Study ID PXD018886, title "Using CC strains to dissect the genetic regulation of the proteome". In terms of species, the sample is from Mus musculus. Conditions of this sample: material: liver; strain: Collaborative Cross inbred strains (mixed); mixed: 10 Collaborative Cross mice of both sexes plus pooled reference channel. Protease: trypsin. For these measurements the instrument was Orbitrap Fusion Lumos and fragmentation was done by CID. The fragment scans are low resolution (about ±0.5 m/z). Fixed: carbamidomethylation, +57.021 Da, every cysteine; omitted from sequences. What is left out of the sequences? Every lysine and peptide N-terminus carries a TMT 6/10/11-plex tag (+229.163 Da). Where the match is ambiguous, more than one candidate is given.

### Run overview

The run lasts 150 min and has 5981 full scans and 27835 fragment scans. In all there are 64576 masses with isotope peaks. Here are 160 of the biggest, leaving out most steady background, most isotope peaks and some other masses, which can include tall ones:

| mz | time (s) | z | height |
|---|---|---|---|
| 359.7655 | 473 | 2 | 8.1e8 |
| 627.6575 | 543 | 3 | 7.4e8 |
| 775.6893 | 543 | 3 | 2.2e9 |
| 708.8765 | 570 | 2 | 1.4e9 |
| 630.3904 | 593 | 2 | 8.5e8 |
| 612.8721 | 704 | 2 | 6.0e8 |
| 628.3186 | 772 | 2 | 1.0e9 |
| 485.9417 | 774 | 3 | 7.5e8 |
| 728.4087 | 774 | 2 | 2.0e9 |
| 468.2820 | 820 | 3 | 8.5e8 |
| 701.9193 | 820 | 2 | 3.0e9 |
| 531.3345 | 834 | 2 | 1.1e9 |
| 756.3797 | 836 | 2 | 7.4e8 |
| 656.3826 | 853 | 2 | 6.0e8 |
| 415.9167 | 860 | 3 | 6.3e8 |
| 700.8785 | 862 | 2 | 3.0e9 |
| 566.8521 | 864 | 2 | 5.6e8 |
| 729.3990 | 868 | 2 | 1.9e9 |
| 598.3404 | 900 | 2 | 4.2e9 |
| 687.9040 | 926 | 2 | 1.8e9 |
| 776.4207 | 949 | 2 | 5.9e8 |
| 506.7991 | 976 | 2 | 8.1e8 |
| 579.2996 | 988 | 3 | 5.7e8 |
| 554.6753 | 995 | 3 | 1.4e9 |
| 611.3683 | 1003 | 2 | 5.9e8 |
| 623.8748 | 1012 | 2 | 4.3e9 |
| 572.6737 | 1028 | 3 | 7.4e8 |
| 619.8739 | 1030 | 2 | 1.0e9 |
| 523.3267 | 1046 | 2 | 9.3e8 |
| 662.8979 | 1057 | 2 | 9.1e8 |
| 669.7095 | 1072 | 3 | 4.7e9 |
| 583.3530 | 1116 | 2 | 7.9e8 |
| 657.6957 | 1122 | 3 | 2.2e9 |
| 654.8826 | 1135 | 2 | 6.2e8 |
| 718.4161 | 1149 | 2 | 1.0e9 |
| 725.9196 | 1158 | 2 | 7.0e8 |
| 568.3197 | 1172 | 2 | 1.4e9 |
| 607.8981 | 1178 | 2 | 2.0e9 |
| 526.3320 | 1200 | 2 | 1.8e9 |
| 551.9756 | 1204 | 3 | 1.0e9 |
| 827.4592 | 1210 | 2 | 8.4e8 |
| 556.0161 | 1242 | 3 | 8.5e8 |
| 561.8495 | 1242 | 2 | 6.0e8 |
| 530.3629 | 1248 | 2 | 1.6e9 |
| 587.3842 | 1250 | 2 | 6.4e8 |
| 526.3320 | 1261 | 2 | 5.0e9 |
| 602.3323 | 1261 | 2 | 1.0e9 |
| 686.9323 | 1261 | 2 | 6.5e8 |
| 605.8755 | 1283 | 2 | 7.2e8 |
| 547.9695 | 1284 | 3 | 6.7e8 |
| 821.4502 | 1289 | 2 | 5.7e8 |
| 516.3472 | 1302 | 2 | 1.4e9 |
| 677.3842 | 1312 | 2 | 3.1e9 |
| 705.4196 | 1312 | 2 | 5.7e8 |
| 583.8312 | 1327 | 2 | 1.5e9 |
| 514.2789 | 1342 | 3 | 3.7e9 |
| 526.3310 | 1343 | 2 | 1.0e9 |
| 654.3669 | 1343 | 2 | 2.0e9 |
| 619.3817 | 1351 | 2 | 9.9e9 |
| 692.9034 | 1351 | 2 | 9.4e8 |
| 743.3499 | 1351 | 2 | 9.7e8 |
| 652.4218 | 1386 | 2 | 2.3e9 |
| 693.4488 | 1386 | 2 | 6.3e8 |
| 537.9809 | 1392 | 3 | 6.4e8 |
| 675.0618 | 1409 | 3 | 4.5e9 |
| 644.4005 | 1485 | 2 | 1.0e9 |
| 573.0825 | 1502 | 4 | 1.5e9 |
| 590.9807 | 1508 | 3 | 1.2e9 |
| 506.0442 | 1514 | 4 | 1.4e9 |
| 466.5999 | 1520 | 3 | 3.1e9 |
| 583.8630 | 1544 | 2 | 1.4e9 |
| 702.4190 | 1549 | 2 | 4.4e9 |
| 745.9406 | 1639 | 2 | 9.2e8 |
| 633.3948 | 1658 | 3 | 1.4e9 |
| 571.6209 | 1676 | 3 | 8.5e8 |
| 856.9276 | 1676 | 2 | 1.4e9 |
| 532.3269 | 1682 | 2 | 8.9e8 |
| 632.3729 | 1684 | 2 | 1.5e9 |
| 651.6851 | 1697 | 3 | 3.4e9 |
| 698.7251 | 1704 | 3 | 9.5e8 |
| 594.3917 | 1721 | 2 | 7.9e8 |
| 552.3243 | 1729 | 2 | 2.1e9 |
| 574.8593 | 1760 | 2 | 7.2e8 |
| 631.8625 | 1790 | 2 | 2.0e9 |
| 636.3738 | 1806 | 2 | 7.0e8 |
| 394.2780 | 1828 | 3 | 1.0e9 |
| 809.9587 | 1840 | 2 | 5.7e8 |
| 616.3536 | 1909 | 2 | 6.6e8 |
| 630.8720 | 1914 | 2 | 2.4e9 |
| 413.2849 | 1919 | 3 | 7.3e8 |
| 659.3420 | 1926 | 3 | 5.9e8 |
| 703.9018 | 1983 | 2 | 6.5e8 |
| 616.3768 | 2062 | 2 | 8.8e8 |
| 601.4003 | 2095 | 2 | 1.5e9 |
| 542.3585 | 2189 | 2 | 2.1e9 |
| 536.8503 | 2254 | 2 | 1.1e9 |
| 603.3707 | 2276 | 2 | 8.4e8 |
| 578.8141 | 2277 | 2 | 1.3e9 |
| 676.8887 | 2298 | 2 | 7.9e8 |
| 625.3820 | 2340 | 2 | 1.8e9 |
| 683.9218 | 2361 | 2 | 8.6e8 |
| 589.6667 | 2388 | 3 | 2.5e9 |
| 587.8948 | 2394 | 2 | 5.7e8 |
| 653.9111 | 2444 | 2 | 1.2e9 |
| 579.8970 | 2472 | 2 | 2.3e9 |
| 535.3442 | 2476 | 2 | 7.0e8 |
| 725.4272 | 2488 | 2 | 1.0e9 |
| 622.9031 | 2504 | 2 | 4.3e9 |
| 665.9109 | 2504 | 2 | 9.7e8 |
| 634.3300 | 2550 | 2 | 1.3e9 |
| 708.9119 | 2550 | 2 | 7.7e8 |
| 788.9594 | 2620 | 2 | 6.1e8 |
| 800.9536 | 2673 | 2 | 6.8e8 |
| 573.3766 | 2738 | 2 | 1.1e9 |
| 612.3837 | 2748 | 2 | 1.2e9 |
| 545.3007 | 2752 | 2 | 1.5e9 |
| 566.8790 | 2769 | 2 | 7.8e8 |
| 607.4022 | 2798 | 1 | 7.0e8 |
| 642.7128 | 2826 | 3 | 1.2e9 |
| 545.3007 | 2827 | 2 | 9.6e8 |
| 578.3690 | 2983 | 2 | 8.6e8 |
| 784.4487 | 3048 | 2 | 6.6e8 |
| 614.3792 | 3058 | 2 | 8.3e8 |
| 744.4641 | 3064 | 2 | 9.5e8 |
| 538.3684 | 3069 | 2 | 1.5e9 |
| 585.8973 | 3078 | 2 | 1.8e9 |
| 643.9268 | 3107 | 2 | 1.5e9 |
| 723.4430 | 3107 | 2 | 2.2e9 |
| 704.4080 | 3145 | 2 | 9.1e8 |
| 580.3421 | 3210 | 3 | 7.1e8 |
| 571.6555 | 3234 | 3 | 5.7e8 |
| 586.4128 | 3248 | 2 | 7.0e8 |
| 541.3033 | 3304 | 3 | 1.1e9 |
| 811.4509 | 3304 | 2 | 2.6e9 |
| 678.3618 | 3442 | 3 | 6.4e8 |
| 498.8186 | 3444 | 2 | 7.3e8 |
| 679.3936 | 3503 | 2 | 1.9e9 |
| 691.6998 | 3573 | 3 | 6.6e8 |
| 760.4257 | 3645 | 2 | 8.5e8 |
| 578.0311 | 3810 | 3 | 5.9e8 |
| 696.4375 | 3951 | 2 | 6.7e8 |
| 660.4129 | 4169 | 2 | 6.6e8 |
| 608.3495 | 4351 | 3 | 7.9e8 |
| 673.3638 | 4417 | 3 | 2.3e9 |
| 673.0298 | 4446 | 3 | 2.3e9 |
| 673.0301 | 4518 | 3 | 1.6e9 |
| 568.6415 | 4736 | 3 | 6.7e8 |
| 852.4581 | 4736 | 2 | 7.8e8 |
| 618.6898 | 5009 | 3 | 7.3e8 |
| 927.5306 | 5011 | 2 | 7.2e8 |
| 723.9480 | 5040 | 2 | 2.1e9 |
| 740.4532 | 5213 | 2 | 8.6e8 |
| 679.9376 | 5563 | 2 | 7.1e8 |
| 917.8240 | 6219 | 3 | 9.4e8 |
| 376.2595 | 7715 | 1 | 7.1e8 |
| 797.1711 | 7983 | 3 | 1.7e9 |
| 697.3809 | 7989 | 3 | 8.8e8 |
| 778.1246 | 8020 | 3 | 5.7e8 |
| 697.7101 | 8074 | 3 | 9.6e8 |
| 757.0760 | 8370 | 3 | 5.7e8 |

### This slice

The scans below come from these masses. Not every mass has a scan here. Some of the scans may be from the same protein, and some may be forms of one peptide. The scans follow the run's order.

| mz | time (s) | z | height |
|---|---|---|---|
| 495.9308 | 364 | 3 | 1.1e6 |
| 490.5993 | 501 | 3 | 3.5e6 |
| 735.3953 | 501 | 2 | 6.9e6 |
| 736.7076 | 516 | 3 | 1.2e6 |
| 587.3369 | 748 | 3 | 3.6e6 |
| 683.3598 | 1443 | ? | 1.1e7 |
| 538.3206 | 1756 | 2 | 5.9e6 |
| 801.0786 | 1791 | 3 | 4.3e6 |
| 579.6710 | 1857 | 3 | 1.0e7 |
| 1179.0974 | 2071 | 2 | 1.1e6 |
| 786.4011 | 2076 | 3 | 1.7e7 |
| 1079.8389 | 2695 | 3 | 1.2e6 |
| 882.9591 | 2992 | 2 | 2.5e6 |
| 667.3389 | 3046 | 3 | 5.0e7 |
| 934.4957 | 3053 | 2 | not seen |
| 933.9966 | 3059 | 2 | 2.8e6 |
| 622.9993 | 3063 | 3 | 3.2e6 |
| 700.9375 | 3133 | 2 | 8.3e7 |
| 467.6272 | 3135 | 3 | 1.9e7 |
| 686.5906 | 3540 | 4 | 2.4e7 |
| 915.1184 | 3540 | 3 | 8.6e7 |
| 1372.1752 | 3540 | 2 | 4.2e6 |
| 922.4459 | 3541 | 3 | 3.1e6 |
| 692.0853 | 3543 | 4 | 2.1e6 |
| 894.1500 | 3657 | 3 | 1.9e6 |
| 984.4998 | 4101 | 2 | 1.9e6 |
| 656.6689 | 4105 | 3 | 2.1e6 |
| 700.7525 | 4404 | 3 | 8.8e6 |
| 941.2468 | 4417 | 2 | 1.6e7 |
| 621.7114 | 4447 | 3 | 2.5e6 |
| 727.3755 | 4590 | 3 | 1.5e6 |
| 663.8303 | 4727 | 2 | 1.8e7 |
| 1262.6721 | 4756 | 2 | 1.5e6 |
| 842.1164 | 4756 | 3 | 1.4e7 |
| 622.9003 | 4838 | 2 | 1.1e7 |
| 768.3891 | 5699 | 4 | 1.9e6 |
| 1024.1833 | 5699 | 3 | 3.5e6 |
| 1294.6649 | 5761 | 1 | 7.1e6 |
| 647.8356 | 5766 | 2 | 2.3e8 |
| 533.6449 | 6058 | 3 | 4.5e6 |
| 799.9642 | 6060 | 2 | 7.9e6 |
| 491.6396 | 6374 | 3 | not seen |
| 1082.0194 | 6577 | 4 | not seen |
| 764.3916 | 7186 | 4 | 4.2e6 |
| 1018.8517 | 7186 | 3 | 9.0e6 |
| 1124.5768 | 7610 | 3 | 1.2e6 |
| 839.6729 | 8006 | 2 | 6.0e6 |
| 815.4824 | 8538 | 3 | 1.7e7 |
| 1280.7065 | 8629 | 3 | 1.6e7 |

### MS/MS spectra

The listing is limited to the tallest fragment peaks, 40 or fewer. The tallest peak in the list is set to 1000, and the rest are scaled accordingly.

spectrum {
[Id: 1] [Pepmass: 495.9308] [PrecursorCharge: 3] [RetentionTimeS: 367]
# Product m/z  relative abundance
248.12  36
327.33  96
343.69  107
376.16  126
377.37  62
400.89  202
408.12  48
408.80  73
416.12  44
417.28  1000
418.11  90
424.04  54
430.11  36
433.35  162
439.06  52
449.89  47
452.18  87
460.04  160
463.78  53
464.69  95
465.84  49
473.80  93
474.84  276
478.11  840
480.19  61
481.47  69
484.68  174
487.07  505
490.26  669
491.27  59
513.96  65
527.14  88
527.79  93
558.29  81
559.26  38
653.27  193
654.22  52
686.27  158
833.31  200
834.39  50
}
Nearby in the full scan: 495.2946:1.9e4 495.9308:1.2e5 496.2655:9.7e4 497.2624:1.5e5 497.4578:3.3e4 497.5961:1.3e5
Sequences that fit:
* EAQQM(+15.99)YGGK, probability 99%
Source protein: Prostaglandin E synthase 2 (Ptges2, Q8BWM0)
Fragment ions:
327.33,y4++
343.69,b4++
376.16,y1+
400.89,y5++
408.12,b5-H2O++
416.12,y2-NH3+
417.28,b5++
430.11,b2+
433.35,y2+
464.69,y6++
490.26,y3+
491.27,y3+ M+1
527.14,b7++
558.29,b3+
559.26,b3+ M+1
653.27,y4+
654.22,y4+ M+1
686.27,b4+
833.31,b5+
834.39,b5+ M+1

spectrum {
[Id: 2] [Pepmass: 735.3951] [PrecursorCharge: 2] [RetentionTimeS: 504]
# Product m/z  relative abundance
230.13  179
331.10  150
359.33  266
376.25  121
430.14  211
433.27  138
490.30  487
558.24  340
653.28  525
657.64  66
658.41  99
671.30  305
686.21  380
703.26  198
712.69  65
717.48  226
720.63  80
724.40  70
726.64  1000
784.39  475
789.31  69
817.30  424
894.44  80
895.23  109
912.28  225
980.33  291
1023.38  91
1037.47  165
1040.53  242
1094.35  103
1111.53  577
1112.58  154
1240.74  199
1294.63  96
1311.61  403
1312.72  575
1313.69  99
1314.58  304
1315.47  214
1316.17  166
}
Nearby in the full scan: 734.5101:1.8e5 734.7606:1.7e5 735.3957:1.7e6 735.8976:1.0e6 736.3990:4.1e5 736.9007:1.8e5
Compared with scan 1, the neutral mass is about 15.99 Da lighter. The peaks in common include scan 1's b2+, b3+, b4+, y1+, y2+, y3+ and y4+. Shifted by that mass: scan 1's b5+ to 817.30.
Sequences that fit:
* EAQQMYGGK, probability 99%
Source protein: Prostaglandin E synthase 2 (Ptges2, Q8BWM0)
Fragment ions:
331.10,a1+
376.25,y1+
430.14,b2+
433.27,y2+
490.30,y3+
558.24,b3+
653.28,y4+
686.21,b4+
726.64,precursor-H2O++
784.39,y5+
789.31,a5+
817.30,b5+
894.44,y6-H2O+
912.28,y6+
980.33,b6+
1023.38,y7-NH3+
1037.47,b7+
1040.53,y7+
1094.35,b8+
1111.53,y8+
1112.58,y8+ M+1

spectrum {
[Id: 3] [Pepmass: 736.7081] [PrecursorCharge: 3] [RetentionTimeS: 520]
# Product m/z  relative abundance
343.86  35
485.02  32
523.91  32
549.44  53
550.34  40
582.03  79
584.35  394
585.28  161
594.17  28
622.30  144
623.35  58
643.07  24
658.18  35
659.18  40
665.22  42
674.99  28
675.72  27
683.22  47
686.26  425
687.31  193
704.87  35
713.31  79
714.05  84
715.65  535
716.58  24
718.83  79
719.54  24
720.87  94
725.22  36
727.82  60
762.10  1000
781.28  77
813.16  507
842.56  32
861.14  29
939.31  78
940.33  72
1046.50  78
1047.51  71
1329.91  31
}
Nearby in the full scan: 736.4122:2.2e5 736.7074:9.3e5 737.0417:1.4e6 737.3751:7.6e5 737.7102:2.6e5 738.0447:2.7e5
Sequences that fit:
* M(+15.99)TAHPPPGQPYSDPALQR, probability 90%
Source protein: Melanoma inhibitory activity protein 2 (Mia2, Q91ZV0)
Fragment ions:
343.86,b4++
523.91,y9++
549.44,b3+
582.03,b9++
584.35,y5+
585.28,y5+ M+1
622.30,b10-NH3++
686.26,b4+
687.31,b4+ M+1
713.31,y13++
762.10,y14++
813.16,b13++
1046.50,y9+

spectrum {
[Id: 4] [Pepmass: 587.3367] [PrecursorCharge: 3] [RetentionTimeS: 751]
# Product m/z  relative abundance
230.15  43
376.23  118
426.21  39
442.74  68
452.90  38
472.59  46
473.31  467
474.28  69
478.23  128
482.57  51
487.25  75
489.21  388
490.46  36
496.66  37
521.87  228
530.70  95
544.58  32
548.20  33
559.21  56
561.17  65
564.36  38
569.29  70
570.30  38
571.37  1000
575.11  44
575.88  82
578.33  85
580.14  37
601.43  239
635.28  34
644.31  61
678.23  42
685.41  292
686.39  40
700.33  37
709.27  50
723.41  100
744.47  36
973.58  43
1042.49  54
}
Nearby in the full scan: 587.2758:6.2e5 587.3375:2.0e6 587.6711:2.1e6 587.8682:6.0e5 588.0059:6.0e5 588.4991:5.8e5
Sequences that fit:
* NQDITTASVQPK, probability 99%
Source protein: RNA-binding protein 33 (Rbm33, Q9CXK9)
Fragment ions:
376.23,y1+
442.74,b6-H2O++
473.31,y2+
474.28,y2+ M+1
478.23,b7-H2O++
487.25,b7++
521.87,b8-H2O++ or y8-H2O++
530.70,b8++ or y8++
569.29,b3-H2O+
571.37,b9-H2O++
578.33,y9-H2O++
601.43,y3+
644.31,b10++
973.58,b7+

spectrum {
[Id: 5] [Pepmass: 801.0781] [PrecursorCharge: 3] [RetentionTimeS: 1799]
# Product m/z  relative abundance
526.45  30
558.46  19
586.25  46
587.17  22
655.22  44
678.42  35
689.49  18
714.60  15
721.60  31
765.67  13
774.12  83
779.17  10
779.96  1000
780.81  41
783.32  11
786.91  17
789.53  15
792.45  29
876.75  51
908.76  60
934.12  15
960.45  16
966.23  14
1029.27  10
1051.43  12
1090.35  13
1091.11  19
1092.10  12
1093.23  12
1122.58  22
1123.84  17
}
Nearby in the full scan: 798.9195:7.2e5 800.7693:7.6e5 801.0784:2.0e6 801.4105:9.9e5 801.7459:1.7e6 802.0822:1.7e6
Sequences that fit:
* AAVDAGFVPNDM(+15.99)QVGQTGK + a sodium ion in place of a proton (+21.982 Da) (site open), probability 40%
Source protein: Electron transfer flavoprotein subunit alpha, mitochondrial (Etfa, Q99LC5), if the peptide is right
Fragment ions:
721.60,y11++
792.45,b13++
908.76,y15++

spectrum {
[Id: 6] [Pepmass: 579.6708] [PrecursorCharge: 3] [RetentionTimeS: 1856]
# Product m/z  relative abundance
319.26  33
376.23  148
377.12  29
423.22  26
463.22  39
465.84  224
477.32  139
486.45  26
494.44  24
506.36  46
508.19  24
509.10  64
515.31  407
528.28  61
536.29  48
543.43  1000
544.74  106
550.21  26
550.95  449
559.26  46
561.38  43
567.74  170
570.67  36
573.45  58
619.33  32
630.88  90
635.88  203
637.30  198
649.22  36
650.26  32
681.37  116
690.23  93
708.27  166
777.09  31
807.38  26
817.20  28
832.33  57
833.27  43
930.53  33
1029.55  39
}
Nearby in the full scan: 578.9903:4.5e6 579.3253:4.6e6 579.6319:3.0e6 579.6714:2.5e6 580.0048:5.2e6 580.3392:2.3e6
Sequences that fit:
* ALSTSQLVACTK, probability 99%
Source protein: Talin-1 (Tln1, P26039)
Fragment ions:
319.26,y3++
376.23,y1+
377.12,y1+ M+1
465.84,b7++
477.32,y2+
506.36,b8-H2O++
515.31,b8++
550.95,b9++
559.26,y8-H2O++
630.88,b10++
637.30,y3+
681.37,b11++
708.27,y4+
807.38,y5+
930.53,b7+
1029.55,b8+

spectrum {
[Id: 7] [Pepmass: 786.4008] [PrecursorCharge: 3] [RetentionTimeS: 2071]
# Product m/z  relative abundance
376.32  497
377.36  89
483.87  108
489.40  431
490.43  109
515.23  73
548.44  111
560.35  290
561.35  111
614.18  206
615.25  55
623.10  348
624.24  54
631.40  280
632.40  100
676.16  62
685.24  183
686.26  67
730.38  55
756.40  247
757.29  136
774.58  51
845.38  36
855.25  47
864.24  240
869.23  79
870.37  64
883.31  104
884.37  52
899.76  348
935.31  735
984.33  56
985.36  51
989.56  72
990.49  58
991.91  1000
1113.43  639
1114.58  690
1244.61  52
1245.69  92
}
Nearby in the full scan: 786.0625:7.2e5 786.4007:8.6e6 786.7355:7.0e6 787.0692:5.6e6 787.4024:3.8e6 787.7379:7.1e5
Sequences that fit:
* CAYCVTEPSAGSDVAAIK, probability 99%
Source protein: Medium-chain specific acyl-CoA dehydrogenase, mitochondrial (Acadm, P45952)
Fragment ions:
376.32,y1+
377.36,y1+ M+1
489.40,y2+
490.43,y2+ M+1
560.35,y3+
561.35,y3+ M+1
623.10,y11++
631.40,y4+
632.40,y4+ M+1
685.24,b10++
730.38,y5+
845.38,y6+
864.24,b14++
883.31,b5+
884.37,b5+ M+1
899.76,b15++
935.31,b16++
989.56,y8+
991.91,b17++
1113.43,b7+
1244.61,y11+

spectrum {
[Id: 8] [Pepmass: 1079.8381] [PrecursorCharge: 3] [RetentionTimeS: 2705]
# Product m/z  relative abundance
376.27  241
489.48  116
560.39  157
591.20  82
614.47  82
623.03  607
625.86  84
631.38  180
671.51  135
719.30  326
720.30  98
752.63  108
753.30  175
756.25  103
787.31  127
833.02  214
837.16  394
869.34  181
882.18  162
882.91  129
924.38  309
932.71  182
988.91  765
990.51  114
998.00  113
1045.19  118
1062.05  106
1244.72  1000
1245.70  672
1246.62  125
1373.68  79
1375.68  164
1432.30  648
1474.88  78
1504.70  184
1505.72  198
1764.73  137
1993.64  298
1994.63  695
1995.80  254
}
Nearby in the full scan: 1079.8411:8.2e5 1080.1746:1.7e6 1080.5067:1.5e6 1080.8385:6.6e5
Relative to scan 7, the neutral mass is about 880.31 Da heavier. Shared peaks include scan 7's y1+, y2+, y3+, y4+, y11+ and y11++. Shifted by that mass: scan 7's b7+ to 1993.64 (b14+ here).
Sequences that fit:
* MTEQPM(+15.99)M(+15.99)CAYCVTEPSAGSDVAAIK, probability 90%
Source protein: Medium-chain specific acyl-CoA dehydrogenase, mitochondrial (Acadm, P45952)
Fragment ions:
376.27,y1+
489.48,y2+
560.39,y3+
591.20,b3+
614.47,y4-NH3+
623.03,y11++
631.38,y4+
671.51,b9++
719.30,b4+
720.30,b4+ M+1
787.31,y14++
833.02,b11++
882.18,b12++
932.71,y7+ or b13++
1244.72,y11+
1245.70,y11+ M+1
1373.68,y12+
1474.88,y13+
1504.70,b10+
1505.72,b10+ M+1
1993.64,b14+

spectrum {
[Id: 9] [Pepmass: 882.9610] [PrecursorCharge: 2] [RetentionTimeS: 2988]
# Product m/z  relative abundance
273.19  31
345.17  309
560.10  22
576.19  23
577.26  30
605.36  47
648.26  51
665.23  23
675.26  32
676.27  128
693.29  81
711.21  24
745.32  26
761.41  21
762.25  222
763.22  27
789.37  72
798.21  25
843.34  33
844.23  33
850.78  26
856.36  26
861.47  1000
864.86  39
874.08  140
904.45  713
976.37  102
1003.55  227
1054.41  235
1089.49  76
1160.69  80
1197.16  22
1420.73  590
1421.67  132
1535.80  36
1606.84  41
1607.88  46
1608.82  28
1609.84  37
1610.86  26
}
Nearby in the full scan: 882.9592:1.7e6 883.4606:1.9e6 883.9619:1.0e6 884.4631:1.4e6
Sequences that fit:
* DPYALDVPNTAFGR, probability 99%
Source protein: Melanoma inhibitory activity protein 2 (Mia2, Q91ZV0)
Fragment ions:
345.17,b1+
577.26,a3+
605.36,b3+
665.23,y6+
676.27,b4+
745.32,y7-NH3+
761.41,a5+
762.25,y7+
763.22,y7+ M+1
789.37,b5+
843.34,y8-H2O+
861.47,y8+
874.08,precursor-H2O++
904.45,b6+
976.37,y9+
1003.55,b7+
1089.49,y10+
1160.69,y11+
1420.73,y13+
1421.67,y13+ M+1

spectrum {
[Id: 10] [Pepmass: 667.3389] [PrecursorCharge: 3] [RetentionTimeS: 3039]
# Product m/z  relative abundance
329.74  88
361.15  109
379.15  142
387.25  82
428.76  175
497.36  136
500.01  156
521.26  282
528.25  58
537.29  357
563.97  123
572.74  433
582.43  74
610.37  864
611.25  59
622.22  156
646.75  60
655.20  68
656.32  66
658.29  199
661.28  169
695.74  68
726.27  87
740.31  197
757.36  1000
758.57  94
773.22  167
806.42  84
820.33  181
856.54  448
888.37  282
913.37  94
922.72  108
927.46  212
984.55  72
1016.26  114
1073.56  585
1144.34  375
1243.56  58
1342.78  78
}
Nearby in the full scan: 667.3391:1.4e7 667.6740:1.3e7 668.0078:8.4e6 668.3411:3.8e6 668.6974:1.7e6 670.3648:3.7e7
Sequences that fit:
* GPILFVAGQDDHCWR, probability 99%
Source protein: Peroxisomal succinyl-coenzyme A thioesterase (Acot4, Q8BWN8)
Fragment ions:
329.74,y4++
361.15,y2+
387.25,y5++
428.76,b6++
497.36,b3+
521.26,y3+
528.25,y8-H2O++
537.29,y8++
563.97,y9-H2O++
572.74,y9++
582.43,a4+
610.37,b4+
611.25,b4+ M+1
622.22,y10++
658.29,y4+
661.28,precursor-H2O+++
695.74,y11++
740.31,b12++
757.36,b5+
773.22,y5+
820.33,b13++
856.54,b6+
888.37,y6+
913.37,b14++
927.46,b7+
984.55,b8+
1016.26,y7+
1073.56,y8+
1144.34,y9+
1243.56,y10+
1342.78,b11+

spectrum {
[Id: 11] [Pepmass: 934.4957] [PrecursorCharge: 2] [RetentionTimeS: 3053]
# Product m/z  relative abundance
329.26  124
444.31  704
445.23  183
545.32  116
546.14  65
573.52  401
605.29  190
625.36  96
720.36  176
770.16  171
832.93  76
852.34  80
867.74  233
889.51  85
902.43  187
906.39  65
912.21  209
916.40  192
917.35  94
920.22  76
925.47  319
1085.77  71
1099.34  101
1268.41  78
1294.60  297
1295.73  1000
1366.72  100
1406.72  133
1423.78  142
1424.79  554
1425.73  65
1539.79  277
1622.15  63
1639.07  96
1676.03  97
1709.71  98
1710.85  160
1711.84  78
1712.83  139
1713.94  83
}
Sequences that fit:
* VDEPVSCSYVLTIR isolated at M+1, probability 30%
Source protein: Protein OS-9 (Os9, Q8K2C7), if the peptide is right
Fragment ions:
329.26,b1+
444.31,b2+
445.23,b2+ M+1
545.32,a3+
573.52,b3+
770.16,y13++
925.47,precursor-H2O++
1294.60,y11+
1406.72,y12-NH3+
1423.78,y12+

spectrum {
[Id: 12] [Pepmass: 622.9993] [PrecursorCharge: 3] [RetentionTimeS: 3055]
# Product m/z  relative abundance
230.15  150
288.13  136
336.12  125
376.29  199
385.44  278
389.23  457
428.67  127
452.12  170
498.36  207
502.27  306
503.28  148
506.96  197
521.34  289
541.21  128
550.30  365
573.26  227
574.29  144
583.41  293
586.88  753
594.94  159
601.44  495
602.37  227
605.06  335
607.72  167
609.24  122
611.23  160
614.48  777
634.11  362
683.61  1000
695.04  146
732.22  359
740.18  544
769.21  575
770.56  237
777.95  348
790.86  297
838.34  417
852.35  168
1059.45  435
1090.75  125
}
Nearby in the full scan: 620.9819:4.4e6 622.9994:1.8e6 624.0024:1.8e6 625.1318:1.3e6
Sequences that fit:
* VDEPVSCSYVLTIR, probability 90%
Source protein: Protein OS-9 (Os9, Q8K2C7)
Fragment ions:
288.13,y2+
389.23,y3+
428.67,b6++
502.27,y4+
541.21,y9-NH3++ or y9-H2O++
573.26,b3+
583.41,y5-H2O+
601.44,y5+
602.37,y5+ M+1
634.11,b9++
683.61,b10++
740.18,b11++
790.86,b12++

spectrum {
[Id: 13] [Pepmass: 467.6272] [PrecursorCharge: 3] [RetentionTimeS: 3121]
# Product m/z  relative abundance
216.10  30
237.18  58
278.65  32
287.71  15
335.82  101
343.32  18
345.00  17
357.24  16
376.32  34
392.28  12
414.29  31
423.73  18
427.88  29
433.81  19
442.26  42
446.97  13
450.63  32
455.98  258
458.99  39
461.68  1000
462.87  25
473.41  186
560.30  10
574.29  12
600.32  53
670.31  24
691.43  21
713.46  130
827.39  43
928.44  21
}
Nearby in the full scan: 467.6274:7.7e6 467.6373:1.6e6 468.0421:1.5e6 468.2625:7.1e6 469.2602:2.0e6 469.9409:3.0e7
Sequences that fit:
* LAWINTPK, probability 99%
Source protein: Peroxiredoxin-1 (Prdx1, P35700)
Fragment ions:
237.18,y2++
335.82,y4-H2O++
376.32,y1+
455.98,b6-H2O++
461.68,precursor-H2O+++
473.41,y2+
600.32,b3+
670.31,y4-H2O+
713.46,b4+
827.39,b5+
928.44,b6+

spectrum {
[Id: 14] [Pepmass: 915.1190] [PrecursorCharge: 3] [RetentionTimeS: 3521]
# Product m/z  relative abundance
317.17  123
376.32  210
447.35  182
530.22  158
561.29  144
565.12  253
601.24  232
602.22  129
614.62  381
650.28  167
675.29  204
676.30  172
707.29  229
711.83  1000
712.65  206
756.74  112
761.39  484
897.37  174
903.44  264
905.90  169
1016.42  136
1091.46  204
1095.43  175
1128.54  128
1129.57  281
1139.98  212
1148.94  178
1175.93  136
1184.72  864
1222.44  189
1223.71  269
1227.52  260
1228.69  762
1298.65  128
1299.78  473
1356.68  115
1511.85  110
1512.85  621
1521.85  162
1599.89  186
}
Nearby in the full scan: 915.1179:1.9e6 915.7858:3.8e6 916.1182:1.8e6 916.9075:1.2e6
Sequences that fit:
* QFYDQALQQAVMDDDANNAK, probability 90%
Source protein: CD81 antigen (Cd81, P35762)
Fragment ions:
376.32,y1+
447.35,y2+
561.29,y3+
650.28,b3-H2O+
675.29,y4+
711.83,b10++
1091.46,y8+
1095.43,b7+
1139.98,b18-H2O++
1148.94,b18++
1184.72,b19++
1222.44,y9+
1223.71,b8+
1521.85,b11+

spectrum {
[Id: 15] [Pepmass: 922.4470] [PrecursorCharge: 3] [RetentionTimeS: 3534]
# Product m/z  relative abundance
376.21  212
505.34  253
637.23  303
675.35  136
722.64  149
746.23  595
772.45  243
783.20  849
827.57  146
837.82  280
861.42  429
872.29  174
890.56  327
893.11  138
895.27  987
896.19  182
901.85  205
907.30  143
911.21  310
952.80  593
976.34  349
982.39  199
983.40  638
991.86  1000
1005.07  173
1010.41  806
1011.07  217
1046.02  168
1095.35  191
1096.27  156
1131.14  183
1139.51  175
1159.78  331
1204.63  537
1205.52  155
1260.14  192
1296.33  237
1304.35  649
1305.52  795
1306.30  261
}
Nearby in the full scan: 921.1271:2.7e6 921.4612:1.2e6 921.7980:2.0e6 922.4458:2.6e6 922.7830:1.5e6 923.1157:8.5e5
Relative to scan 14, the neutral mass is about 21.98 Da heavier. Recurring here: scan 14's y1+ and y4+. Shifted by that mass, divided by the ion's charge: that scan's b18++ to 1159.78.
Sequences that fit:
* QFYDQALQQAVMDDDANNAK plus a sodium ion in place of a proton (+21.982 Da), site not determined, probability 90%
Source protein: CD81 antigen (Cd81, P35762)
Fragment ions:
376.21,y1+
505.34,b2+
675.35,y4+
746.23,y5+
783.20,b4+
861.42,y6+
895.27,b13++
911.21,b5+
952.80,b14++
976.34,y7+
982.39,b6+
991.86,y16++
1010.41,b15++
1046.02,b16++
1095.35,b7+ or y8-H2O+
1131.14,y18++
1159.78,b18++
1204.63,y19++

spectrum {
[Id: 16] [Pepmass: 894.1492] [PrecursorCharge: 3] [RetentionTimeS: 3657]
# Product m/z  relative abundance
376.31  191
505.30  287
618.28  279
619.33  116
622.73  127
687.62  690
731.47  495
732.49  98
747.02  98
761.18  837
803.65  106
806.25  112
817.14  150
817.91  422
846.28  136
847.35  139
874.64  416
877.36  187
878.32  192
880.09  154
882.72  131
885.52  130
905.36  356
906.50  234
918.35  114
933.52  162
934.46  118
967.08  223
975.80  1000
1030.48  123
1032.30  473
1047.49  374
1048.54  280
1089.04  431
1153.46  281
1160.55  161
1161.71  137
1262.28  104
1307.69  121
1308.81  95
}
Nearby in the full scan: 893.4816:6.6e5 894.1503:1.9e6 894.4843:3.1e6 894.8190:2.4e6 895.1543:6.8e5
Sequences that fit:
* REQYVPNQEFINSDLLEK, probability 99%
Source protein: Arylamine N-acetyltransferase 2 (Nat2, P50295)
Fragment ions:
376.31,y1+
505.30,y2+
618.28,y3+
619.33,y3+ M+1
622.73,b8++
687.62,b9++
731.47,y4+
732.49,y4+ M+1
761.18,b10++
806.25,b4+
817.91,b11++
846.28,y5+
874.64,b12++
877.36,a5+
905.36,b5+
906.50,b5+ M+1
918.35,b13++
933.52,y6+
934.46,y6+ M+1
975.80,b14++
1030.48,y7-NH3+
1032.30,b15++
1047.49,y7+
1048.54,y7+ M+1
1089.04,b16++
1153.46,b17++
1160.55,y8+
1161.71,y8+ M+1
1307.69,y9+
1308.81,y9+ M+1

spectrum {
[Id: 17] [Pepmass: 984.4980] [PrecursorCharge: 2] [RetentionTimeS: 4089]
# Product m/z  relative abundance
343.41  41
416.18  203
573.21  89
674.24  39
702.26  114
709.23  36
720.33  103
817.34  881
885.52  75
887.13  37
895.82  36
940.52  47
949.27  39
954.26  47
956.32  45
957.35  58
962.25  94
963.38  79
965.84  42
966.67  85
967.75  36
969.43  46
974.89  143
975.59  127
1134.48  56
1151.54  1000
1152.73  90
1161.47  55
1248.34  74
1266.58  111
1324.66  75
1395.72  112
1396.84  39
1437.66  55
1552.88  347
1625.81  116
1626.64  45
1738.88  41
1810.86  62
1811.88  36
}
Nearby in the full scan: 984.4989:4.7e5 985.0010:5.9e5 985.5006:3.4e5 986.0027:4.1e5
Sequences that fit:
* LTEEN(+0.98)GTWYLDQIR, probability 99%
Source protein: Arylamine N-acetyltransferase 2 (Nat2, P50295) (or a close relative)
Fragment ions:
343.41,b1+
416.18,y3+ or a2+
573.21,b3+
674.24,a4+
702.26,b4+
817.34,b5+
957.35,b7-H2O+
1134.48,y9-NH3+
1151.54,y9+
1152.73,y9+ M+1
1161.47,b8+
1266.58,y10+
1324.66,b9+
1395.72,y11+
1396.84,y11+ M+1
1437.66,b10+
1552.88,b11+
1625.81,y13+
1626.64,y13+ M+1

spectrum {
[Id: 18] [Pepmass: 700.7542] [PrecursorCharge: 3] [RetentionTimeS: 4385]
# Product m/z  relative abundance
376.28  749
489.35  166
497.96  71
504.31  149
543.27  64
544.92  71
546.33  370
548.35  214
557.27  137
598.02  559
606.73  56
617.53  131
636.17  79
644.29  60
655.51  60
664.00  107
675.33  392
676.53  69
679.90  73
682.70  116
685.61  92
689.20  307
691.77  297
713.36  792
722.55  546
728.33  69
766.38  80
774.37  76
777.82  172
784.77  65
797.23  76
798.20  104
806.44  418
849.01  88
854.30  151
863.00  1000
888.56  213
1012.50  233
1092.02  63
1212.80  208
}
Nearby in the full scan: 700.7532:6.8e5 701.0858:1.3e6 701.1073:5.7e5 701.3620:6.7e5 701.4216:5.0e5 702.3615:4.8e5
Sequences that fit:
* VLGGNQTLTVNVEGIK, probability 99%
Source protein: Nuclear pore complex protein Nup54 (Nup54, Q8BTS4)
Fragment ions:
376.28,y1+
489.35,y2+
497.96,b8-H2O++
544.92,y8++
546.33,y3+
548.35,b9-H2O++
557.27,b9++
598.02,b10-H2O++
606.73,b10++
664.00,b11++
675.33,y4+
713.36,b12++
774.37,y5+
777.82,b13++
806.44,b14++
863.00,b15++
888.56,y6+
1012.50,b8+
1212.80,b10+

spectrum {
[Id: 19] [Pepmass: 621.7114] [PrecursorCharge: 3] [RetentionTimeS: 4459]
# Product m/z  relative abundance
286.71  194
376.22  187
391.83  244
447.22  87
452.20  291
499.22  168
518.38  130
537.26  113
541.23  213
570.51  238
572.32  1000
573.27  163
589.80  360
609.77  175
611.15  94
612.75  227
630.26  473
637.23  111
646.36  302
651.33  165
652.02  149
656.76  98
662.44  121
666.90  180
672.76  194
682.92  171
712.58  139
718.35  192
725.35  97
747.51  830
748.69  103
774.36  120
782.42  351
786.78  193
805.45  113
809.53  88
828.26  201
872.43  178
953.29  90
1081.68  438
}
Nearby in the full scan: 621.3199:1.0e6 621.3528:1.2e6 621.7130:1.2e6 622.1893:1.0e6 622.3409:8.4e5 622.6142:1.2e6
Sequences that fit:
* LGVMPPEQPLPVK, probability 99%
Source protein: Phosphatidylinositide phosphatase SAC2 (Inpp5f, Q8CDA1)
Fragment ions:
286.71,y3++
376.22,y1+
391.83,y5++
499.22,b3+
541.23,b8++
572.32,y3+
573.27,y3+ M+1
589.80,b9++
630.26,b4+
646.36,b10++
682.92,y10++
782.42,y5+
1081.68,b8+

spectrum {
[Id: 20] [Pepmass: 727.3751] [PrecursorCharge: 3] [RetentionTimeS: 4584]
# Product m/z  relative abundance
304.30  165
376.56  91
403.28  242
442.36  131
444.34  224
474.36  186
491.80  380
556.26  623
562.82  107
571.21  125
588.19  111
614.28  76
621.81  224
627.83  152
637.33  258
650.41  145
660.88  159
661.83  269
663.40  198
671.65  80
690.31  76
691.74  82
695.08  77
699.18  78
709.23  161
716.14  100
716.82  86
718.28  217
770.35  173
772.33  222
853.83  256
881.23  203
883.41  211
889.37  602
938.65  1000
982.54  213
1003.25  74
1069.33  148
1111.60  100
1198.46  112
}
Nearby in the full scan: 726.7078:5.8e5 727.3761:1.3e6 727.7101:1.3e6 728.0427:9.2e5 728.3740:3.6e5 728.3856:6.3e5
Sequences that fit:
* TIPGTALVEMGDEYAVER, probability 99%
Source protein: Heterogeneous nuclear ribonucleoprotein L-like (Hnrnpll, Q921F4)
Fragment ions:
304.30,y2+
403.28,y3+
444.34,b2+
474.36,y4+
491.80,b8++
556.26,b9++
621.81,b10++
637.33,y5+
650.41,b11++
770.35,b6+
772.33,b13++
853.83,b14++
881.23,y7+
883.41,b7+
889.37,b15++
938.65,y8+
982.54,b8+
1069.33,y9+
1111.60,b9+
1198.46,y10+

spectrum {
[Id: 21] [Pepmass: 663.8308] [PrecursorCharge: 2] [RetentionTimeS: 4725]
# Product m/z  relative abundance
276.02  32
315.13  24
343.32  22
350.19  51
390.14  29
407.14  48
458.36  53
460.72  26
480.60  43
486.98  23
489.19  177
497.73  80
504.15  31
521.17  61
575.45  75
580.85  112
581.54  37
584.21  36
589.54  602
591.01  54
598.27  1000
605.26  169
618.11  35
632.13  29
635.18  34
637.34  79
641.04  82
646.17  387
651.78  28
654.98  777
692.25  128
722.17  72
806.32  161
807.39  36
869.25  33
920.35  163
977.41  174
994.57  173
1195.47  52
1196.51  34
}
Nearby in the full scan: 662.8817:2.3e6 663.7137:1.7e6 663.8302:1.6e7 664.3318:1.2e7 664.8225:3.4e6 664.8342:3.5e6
Sequences that fit:
* LDFSNNGW(+31.99)L, probability 90%
Source protein: 4-hydroxy-2-oxoglutarate aldolase, mitochondrial (Hoga1, Q9DCU9)
Fragment ions:
315.13,a1+
343.32,b1+
350.19,y2+
407.14,y3+
504.15,y4-NH3+
521.17,y4+
605.26,b3+
618.11,y5-NH3+
635.18,y5+
654.98,precursor-H2O++
692.25,b4+
722.17,y6+
806.32,b5+
807.39,b5+ M+1
869.25,y7+
920.35,b6+
977.41,b7+
1195.47,b8+
1196.51,b8+ M+1

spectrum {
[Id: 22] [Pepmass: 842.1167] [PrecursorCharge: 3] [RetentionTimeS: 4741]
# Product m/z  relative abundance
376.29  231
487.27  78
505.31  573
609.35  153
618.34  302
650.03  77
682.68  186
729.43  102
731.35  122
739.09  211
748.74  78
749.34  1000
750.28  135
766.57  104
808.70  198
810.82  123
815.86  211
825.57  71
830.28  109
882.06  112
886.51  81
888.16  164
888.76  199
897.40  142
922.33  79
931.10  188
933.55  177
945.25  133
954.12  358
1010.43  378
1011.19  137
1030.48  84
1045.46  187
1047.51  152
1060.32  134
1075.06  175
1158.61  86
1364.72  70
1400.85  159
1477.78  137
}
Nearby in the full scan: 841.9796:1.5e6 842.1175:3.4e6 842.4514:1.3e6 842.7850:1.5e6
Relative to scan 16, this peptide measures about 156.10 Da lighter. The peaks in common include that scan's y1+, y2+, y3+, y6+ and y7+. Shifted by that mass, divided by the ion's charge: that scan's b5+ to 749.34 (b4+ here), b9++ to 609.35 (b8++ here), b10++ to 682.68 (b9++ here), b14++ to 897.40 (b13++ here), b15++ to 954.12 (b14++ here).
Sequences that fit:
* EQYVPNQEFINSDLLEK, probability 99%
Source protein: Arylamine N-acetyltransferase 2 (Nat2, P50295)
Fragment ions:
376.29,y1+
505.31,y2+
609.35,b8++
618.34,y3+
682.68,b9++
731.35,b4-H2O+ or y4+
749.34,b4+
750.28,b4+ M+1
888.76,y13++ or b13-H2O++
897.40,b13++
933.55,y6+
945.25,b14-H2O++
954.12,b14++
1010.43,b15++
1030.48,y7-NH3+
1047.51,y7+
1364.72,b9+
1477.78,b10+

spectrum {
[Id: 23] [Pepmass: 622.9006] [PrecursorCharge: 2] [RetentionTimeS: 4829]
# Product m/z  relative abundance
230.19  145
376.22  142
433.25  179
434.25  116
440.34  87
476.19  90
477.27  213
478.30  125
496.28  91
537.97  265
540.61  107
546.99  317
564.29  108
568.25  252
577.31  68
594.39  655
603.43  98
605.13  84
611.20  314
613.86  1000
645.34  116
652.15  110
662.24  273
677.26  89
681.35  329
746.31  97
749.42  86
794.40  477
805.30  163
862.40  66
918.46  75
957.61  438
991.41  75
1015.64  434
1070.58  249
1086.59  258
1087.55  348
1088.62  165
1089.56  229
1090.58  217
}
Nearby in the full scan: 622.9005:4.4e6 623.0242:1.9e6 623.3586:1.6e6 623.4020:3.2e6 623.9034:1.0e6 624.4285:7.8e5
Sequences that fit:
* PLQILYIR, probability 99%
Source protein: FAD synthase (Flad1, Q8R123)
Fragment ions:
433.25,y3-H2O+
440.34,b2+
564.29,y4+
568.25,b3+
613.86,precursor-H2O++
677.26,y5+
681.35,b4+
794.40,b5+
805.30,y6+
918.46,y7+
957.61,b6+
1070.58,b7+

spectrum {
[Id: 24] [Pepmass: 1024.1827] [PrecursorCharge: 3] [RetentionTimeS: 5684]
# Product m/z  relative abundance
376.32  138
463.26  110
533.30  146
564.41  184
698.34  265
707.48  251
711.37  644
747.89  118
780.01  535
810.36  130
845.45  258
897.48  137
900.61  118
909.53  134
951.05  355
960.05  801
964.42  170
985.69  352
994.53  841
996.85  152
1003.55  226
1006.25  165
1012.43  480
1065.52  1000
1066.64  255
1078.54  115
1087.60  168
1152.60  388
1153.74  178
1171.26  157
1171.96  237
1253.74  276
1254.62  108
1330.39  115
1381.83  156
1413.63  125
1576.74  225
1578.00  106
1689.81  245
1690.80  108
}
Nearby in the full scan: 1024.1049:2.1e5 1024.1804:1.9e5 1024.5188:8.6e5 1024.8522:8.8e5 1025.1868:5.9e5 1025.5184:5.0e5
Sequences that fit:
* TIEDFESM(+15.99)NTYLQTSPASVFTSK, probability 99%
Source protein: Arylamine N-acetyltransferase 2 (Nat2, P50295)
Fragment ions:
376.32,y1+
463.26,y2+
533.30,y8++
564.41,y3+
707.48,b10++
711.37,y4+
747.89,y12++
780.01,b11-H2O++
810.36,y5+
845.45,b12++
897.48,y6+
900.61,b13-H2O++
909.53,b13++
951.05,b14-H2O++
960.05,b14++
964.42,b6+
994.53,b15-H2O++
1003.55,b15++
1065.52,y8+
1066.64,y8+ M+1
1078.54,b17-H2O++
1087.60,b17++
1152.60,y9+
1153.74,y9+ M+1
1253.74,y10+
1254.62,y10+ M+1
1381.83,y11+
1413.63,b10+
1576.74,b11+
1689.81,b12+
1690.80,b12+ M+1

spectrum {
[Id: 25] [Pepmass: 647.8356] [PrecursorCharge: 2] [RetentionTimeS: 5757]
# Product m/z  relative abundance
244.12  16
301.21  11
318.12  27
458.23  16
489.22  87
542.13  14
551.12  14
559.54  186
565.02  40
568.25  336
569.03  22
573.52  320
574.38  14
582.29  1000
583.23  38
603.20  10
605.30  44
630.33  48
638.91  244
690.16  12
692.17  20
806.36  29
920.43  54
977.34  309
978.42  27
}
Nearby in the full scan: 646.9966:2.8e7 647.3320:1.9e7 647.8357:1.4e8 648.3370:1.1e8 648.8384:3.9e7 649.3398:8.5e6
Against scan 21, this peptide measures about 31.99 Da lighter. Recurring here: that scan's b3+, b5+, b6+ and b7+. Moved by the same mass: that scan's y2+ to 318.12, y4+ to 489.22.
Sequences that fit:
* LDFSNNGWL, probability 99%
Source protein: 4-hydroxy-2-oxoglutarate aldolase, mitochondrial (Hoga1, Q9DCU9)
Fragment ions:
318.12,y2+
458.23,b2+
489.22,y4+
605.30,b3+
638.91,precursor-H2O++
806.36,b5+
920.43,b6+
977.34,b7+
978.42,b7+ M+1

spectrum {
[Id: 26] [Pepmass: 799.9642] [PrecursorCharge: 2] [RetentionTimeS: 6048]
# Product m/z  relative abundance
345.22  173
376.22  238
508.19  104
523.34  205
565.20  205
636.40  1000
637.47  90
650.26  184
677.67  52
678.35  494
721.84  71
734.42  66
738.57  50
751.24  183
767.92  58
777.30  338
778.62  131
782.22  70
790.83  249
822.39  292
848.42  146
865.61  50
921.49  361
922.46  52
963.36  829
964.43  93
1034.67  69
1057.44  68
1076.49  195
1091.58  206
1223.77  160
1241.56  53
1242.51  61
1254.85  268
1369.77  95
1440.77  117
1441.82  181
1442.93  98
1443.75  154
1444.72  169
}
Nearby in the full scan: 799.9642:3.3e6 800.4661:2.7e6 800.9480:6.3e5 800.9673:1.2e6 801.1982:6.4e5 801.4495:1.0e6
Sequences that fit:
* DYGIVADLFK, probability 99%
Source protein: Electron transfer flavoprotein subunit alpha, mitochondrial (Etfa, Q99LC5)
Fragment ions:
345.22,b1+
376.22,y1+
508.19,b2+
523.34,y2+
565.20,b3+
636.40,y3+
637.47,y3+ M+1
650.26,a4+
678.35,b4+
734.42,y4-NH3+
751.24,y4+
777.30,b5+
790.83,precursor-H2O++
822.39,y5+
848.42,b6+
921.49,y6+
922.46,y6+ M+1
963.36,b7+
964.43,b7+ M+1
1034.67,y7+
1076.49,b8+
1091.58,y8+
1254.85,y9+

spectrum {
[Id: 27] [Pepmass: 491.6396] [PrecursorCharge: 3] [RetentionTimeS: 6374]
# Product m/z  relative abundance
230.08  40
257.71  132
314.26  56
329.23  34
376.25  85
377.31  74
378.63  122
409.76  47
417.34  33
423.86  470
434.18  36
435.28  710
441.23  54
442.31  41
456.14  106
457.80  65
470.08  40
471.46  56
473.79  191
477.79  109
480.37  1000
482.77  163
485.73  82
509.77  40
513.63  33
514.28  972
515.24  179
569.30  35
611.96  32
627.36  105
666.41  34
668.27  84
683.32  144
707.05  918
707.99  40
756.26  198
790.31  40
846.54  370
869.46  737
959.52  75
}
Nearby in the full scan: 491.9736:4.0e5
Sequences that fit:
* ILLNYLPLER, probability 99%
Source protein: TBC1 domain family member 13 (Tbc1d13, Q8R3D1)
Fragment ions:
257.71,y4++
314.26,y5++
417.34,y3+
423.86,b5++
456.14,b2+
471.46,b6-H2O++
480.37,b6++
485.73,precursor-H2O+++
514.28,y4+
515.24,y4+ M+1
569.30,b3+
627.36,y5+
666.41,b4-NH3+
683.32,b4+
790.31,y6+
846.54,b5+
959.52,b6+

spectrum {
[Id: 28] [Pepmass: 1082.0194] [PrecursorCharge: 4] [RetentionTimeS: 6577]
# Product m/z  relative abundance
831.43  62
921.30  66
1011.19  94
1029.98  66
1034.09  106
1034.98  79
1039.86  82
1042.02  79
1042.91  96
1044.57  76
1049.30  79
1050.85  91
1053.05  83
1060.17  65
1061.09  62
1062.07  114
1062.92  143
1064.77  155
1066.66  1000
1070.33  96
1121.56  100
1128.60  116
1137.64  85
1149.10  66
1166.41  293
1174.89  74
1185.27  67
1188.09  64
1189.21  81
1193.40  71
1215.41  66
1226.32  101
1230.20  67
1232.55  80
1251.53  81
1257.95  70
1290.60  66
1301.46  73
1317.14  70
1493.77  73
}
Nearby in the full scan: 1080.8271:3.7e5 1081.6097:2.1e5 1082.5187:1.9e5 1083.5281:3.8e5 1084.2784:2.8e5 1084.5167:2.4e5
Sequences that fit: unassigned

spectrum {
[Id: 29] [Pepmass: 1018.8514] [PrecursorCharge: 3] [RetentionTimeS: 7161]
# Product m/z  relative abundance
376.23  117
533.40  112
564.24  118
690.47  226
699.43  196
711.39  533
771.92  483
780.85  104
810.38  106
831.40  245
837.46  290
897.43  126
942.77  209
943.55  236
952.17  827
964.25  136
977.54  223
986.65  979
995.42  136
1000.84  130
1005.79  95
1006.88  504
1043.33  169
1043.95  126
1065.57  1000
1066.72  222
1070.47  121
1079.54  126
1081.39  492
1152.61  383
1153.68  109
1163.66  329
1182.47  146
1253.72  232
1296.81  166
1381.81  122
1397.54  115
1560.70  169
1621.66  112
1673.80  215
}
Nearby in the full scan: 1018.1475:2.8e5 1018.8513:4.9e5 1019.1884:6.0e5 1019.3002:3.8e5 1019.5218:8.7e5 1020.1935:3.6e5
Relative to scan 24, this peptide measures about 15.99 Da lighter. Recurring here: that scan's y4+, y5+, y6+, y8+, y8++, y9+, y10+ and y11+. Shifted by that mass, divided by the ion's charge: that scan's b10+ to 1397.54, b10++ to 699.43, b11+ to 1560.70, b12+ to 1673.80, b12++ to 837.46.
Sequences that fit:
* TIEDFESMNTYLQTSPASVFTSK, probability 99%
Source protein: Arylamine N-acetyltransferase 2 (Nat2, P50295)
Fragment ions:
376.23,y1+
533.40,y8++
564.24,y3+
699.43,b10++
711.39,y4+
771.92,b11-H2O++
780.85,b11++
810.38,y5+
837.46,b12++
897.43,y6+
952.17,b14++
986.65,b15-H2O++
995.42,b15++
1043.95,b16++
1065.57,y8+
1066.72,y8+ M+1
1070.47,b17-H2O++
1079.54,b17++
1152.61,y9+
1153.68,y9+ M+1
1163.66,b19-H2O++
1182.47,b8+
1253.72,y10+
1296.81,b21++
1381.81,y11+
1397.54,b10+
1560.70,b11+
1673.80,b12+

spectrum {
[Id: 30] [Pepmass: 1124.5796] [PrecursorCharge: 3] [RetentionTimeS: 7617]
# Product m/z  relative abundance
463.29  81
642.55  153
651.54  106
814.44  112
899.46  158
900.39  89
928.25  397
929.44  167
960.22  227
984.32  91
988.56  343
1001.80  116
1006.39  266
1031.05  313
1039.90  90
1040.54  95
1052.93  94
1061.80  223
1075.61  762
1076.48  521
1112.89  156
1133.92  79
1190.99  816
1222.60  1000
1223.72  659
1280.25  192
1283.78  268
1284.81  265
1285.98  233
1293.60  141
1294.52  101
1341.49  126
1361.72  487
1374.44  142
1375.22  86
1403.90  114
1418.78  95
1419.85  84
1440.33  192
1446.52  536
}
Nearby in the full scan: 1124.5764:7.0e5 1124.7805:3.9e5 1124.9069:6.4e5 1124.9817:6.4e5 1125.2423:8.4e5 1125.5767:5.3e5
Sequences that fit:
* ECVTFAADVPVYIAGQQAFFNYSTSK, probability 90%
Source protein: Heterogeneous nuclear ribonucleoprotein L-like (Hnrnpll, Q921F4)
Fragment ions:
463.29,y2+
814.44,y5+
1031.05,b17-H2O++
1039.90,b17++
1222.60,y8+ or b9+
1293.60,y9+
1294.52,y9+ M+1
1418.78,b11+
1419.85,b11+ M+1
1446.52,b24-H2O++

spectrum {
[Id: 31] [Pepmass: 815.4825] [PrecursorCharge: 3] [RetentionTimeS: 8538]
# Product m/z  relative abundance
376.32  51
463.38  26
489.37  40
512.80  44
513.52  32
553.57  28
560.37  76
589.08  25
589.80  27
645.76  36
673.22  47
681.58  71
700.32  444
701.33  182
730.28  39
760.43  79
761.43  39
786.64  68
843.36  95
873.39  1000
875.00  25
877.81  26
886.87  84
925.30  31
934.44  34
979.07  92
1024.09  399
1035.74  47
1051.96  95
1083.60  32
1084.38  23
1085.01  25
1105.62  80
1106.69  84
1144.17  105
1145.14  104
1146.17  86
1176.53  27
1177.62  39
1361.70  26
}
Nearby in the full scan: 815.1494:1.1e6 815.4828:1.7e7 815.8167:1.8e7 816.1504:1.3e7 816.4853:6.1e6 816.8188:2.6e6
Sequences that fit: no reliable match

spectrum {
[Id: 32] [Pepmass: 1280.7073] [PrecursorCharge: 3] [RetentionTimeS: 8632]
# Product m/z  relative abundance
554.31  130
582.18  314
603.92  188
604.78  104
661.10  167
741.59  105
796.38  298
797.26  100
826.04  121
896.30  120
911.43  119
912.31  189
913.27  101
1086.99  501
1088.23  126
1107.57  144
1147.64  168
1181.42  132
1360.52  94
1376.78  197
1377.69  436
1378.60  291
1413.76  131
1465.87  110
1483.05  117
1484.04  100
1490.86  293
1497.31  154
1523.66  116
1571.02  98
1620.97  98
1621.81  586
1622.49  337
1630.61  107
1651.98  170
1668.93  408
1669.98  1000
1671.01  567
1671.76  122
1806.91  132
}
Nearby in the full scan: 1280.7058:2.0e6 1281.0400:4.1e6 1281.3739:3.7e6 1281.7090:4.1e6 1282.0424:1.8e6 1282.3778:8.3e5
Sequences that fit:
* VADVSPIPVVLYSVPANTGLELPVDAVVTLSQHPN, probability 60%
Source protein: 4-hydroxy-2-oxoglutarate aldolase, mitochondrial (Hoga1, Q9DCU9), if the peptide is right
Fragment ions:
554.31,b9++
582.18,y5+
603.92,b10++
796.38,y7+
797.26,y7+ M+1
911.43,b7+
1086.99,y21++
1107.57,b9+
1376.78,y13+
1620.97,b30-H2O++
1668.93,b14+

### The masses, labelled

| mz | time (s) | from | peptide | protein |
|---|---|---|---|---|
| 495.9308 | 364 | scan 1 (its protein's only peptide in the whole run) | EAQQM(+15.99)YGGK | Ptges2 (rests on one peptide) |
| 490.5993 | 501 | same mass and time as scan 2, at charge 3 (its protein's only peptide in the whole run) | EAQQMYGGK | Ptges2 (rests on one peptide) |
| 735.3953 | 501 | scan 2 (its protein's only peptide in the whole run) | EAQQMYGGK | Ptges2 (rests on one peptide) |
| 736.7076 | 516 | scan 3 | M(+15.99)TAHPPPGQPYSDPALQR | Mia2 |
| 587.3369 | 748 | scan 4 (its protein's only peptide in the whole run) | NQDITTASVQPK | Rbm33 (rests on one peptide) |
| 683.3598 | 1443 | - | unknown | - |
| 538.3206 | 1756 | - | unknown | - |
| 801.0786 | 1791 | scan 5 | AAVDAGFVPNDM(+15.99)QVGQTGK + a sodium ion in place of a proton (+21.982 Da) (site open) (only a guess) | Etfa, if the peptide is right |
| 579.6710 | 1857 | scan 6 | ALSTSQLVACTK | Tln1 |
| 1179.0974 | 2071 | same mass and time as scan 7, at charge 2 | CAYCVTEPSAGSDVAAIK | Acadm |
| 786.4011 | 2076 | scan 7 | CAYCVTEPSAGSDVAAIK | Acadm |
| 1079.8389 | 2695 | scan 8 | MTEQPM(+15.99)M(+15.99)CAYCVTEPSAGSDVAAIK | Acadm |
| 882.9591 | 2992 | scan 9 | DPYALDVPNTAFGR | Mia2 |
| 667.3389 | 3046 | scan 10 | GPILFVAGQDDHCWR | Acot4 |
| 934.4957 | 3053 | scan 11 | VDEPVSCSYVLTIR isolated at M+1 (only a guess) | Os9, if the peptide is right |
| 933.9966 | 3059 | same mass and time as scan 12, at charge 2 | VDEPVSCSYVLTIR | Os9 |
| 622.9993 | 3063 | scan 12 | VDEPVSCSYVLTIR | Os9 |
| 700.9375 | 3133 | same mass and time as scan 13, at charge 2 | LAWINTPK | Prdx1 |
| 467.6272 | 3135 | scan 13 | LAWINTPK | Prdx1 |
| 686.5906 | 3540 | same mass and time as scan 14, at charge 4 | QFYDQALQQAVMDDDANNAK | Cd81 |
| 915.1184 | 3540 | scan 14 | QFYDQALQQAVMDDDANNAK | Cd81 |
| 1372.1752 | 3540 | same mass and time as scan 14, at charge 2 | QFYDQALQQAVMDDDANNAK | Cd81 |
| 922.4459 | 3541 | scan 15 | QFYDQALQQAVMDDDANNAK with a sodium ion in place of a proton (+21.982 Da); the site is not settled | Cd81 |
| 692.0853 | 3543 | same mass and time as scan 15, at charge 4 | QFYDQALQQAVMDDDANNAK plus a sodium ion in place of a proton (+21.982 Da), site not determined | Cd81 |
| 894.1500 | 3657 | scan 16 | REQYVPNQEFINSDLLEK | Nat2 |
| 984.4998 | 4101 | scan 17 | LTEEN(+0.98)GTWYLDQIR | Nat2 (or a close relative) |
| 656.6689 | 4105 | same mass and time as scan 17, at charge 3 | LTEEN(+0.98)GTWYLDQIR | Nat2 (or a close relative) |
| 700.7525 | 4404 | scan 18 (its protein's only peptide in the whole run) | VLGGNQTLTVNVEGIK | Nup54 (rests on one peptide) |
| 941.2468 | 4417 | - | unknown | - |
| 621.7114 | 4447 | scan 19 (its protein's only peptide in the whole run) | LGVMPPEQPLPVK | Inpp5f (rests on one peptide) |
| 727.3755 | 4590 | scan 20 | TIPGTALVEMGDEYAVER | Hnrnpll |
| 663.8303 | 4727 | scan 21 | LDFSNNGW(+31.99)L | Hoga1 |
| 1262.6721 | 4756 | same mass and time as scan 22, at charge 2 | EQYVPNQEFINSDLLEK | Nat2 |
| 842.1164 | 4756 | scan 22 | EQYVPNQEFINSDLLEK | Nat2 |
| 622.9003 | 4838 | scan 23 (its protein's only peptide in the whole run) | PLQILYIR | Flad1 (rests on one peptide) |
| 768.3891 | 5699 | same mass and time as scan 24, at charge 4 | TIEDFESM(+15.99)NTYLQTSPASVFTSK | Nat2 |
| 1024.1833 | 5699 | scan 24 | TIEDFESM(+15.99)NTYLQTSPASVFTSK | Nat2 |
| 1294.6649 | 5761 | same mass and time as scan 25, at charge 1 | LDFSNNGWL | Hoga1 |
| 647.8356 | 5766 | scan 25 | LDFSNNGWL | Hoga1 |
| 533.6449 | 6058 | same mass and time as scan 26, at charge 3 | DYGIVADLFK | Etfa |
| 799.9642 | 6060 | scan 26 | DYGIVADLFK | Etfa |
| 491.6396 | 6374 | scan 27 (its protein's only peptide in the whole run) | ILLNYLPLER | Tbc1d13 (rests on one peptide) |
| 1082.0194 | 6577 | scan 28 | unknown | - |
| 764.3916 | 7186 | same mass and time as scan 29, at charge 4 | TIEDFESMNTYLQTSPASVFTSK | Nat2 |
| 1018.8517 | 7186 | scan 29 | TIEDFESMNTYLQTSPASVFTSK | Nat2 |
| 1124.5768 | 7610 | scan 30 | ECVTFAADVPVYIAGQQAFFNYSTSK | Hnrnpll |
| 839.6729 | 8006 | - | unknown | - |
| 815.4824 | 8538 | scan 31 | unknown | - |
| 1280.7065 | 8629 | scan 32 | VADVSPIPVVLYSVPANTGLELPVDAVVTLSQHPN (uncertain) | Hoga1, if the peptide is right |

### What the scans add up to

- Scans 3 and 9: 2 peptides of Melanoma inhibitory activity protein 2 (Mia2, Q91ZV0). These scans cover residues 1096-1109 and 1199-1216 of its 1396 residues.
- Scans 7 and 8: 2 peptides of Medium-chain specific acyl-CoA dehydrogenase, mitochondrial (Acadm, P45952). These scans cover residues 149-173 of its 421 residues.
- Scans 16, 17, 22, 24 and 29: 4 peptides of Arylamine N-acetyltransferase 2 (Nat2, P50295). These scans cover residues 152-183 and 198-220 of its 290 residues. 1 of the peptides could also come from a close relative.
- Scans 20 and 30: 2 peptides of Heterogeneous nuclear ribonucleoprotein L-like (Hnrnpll, Q921F4). These scans cover residues 175-200 and 419-436 of its 591 residues.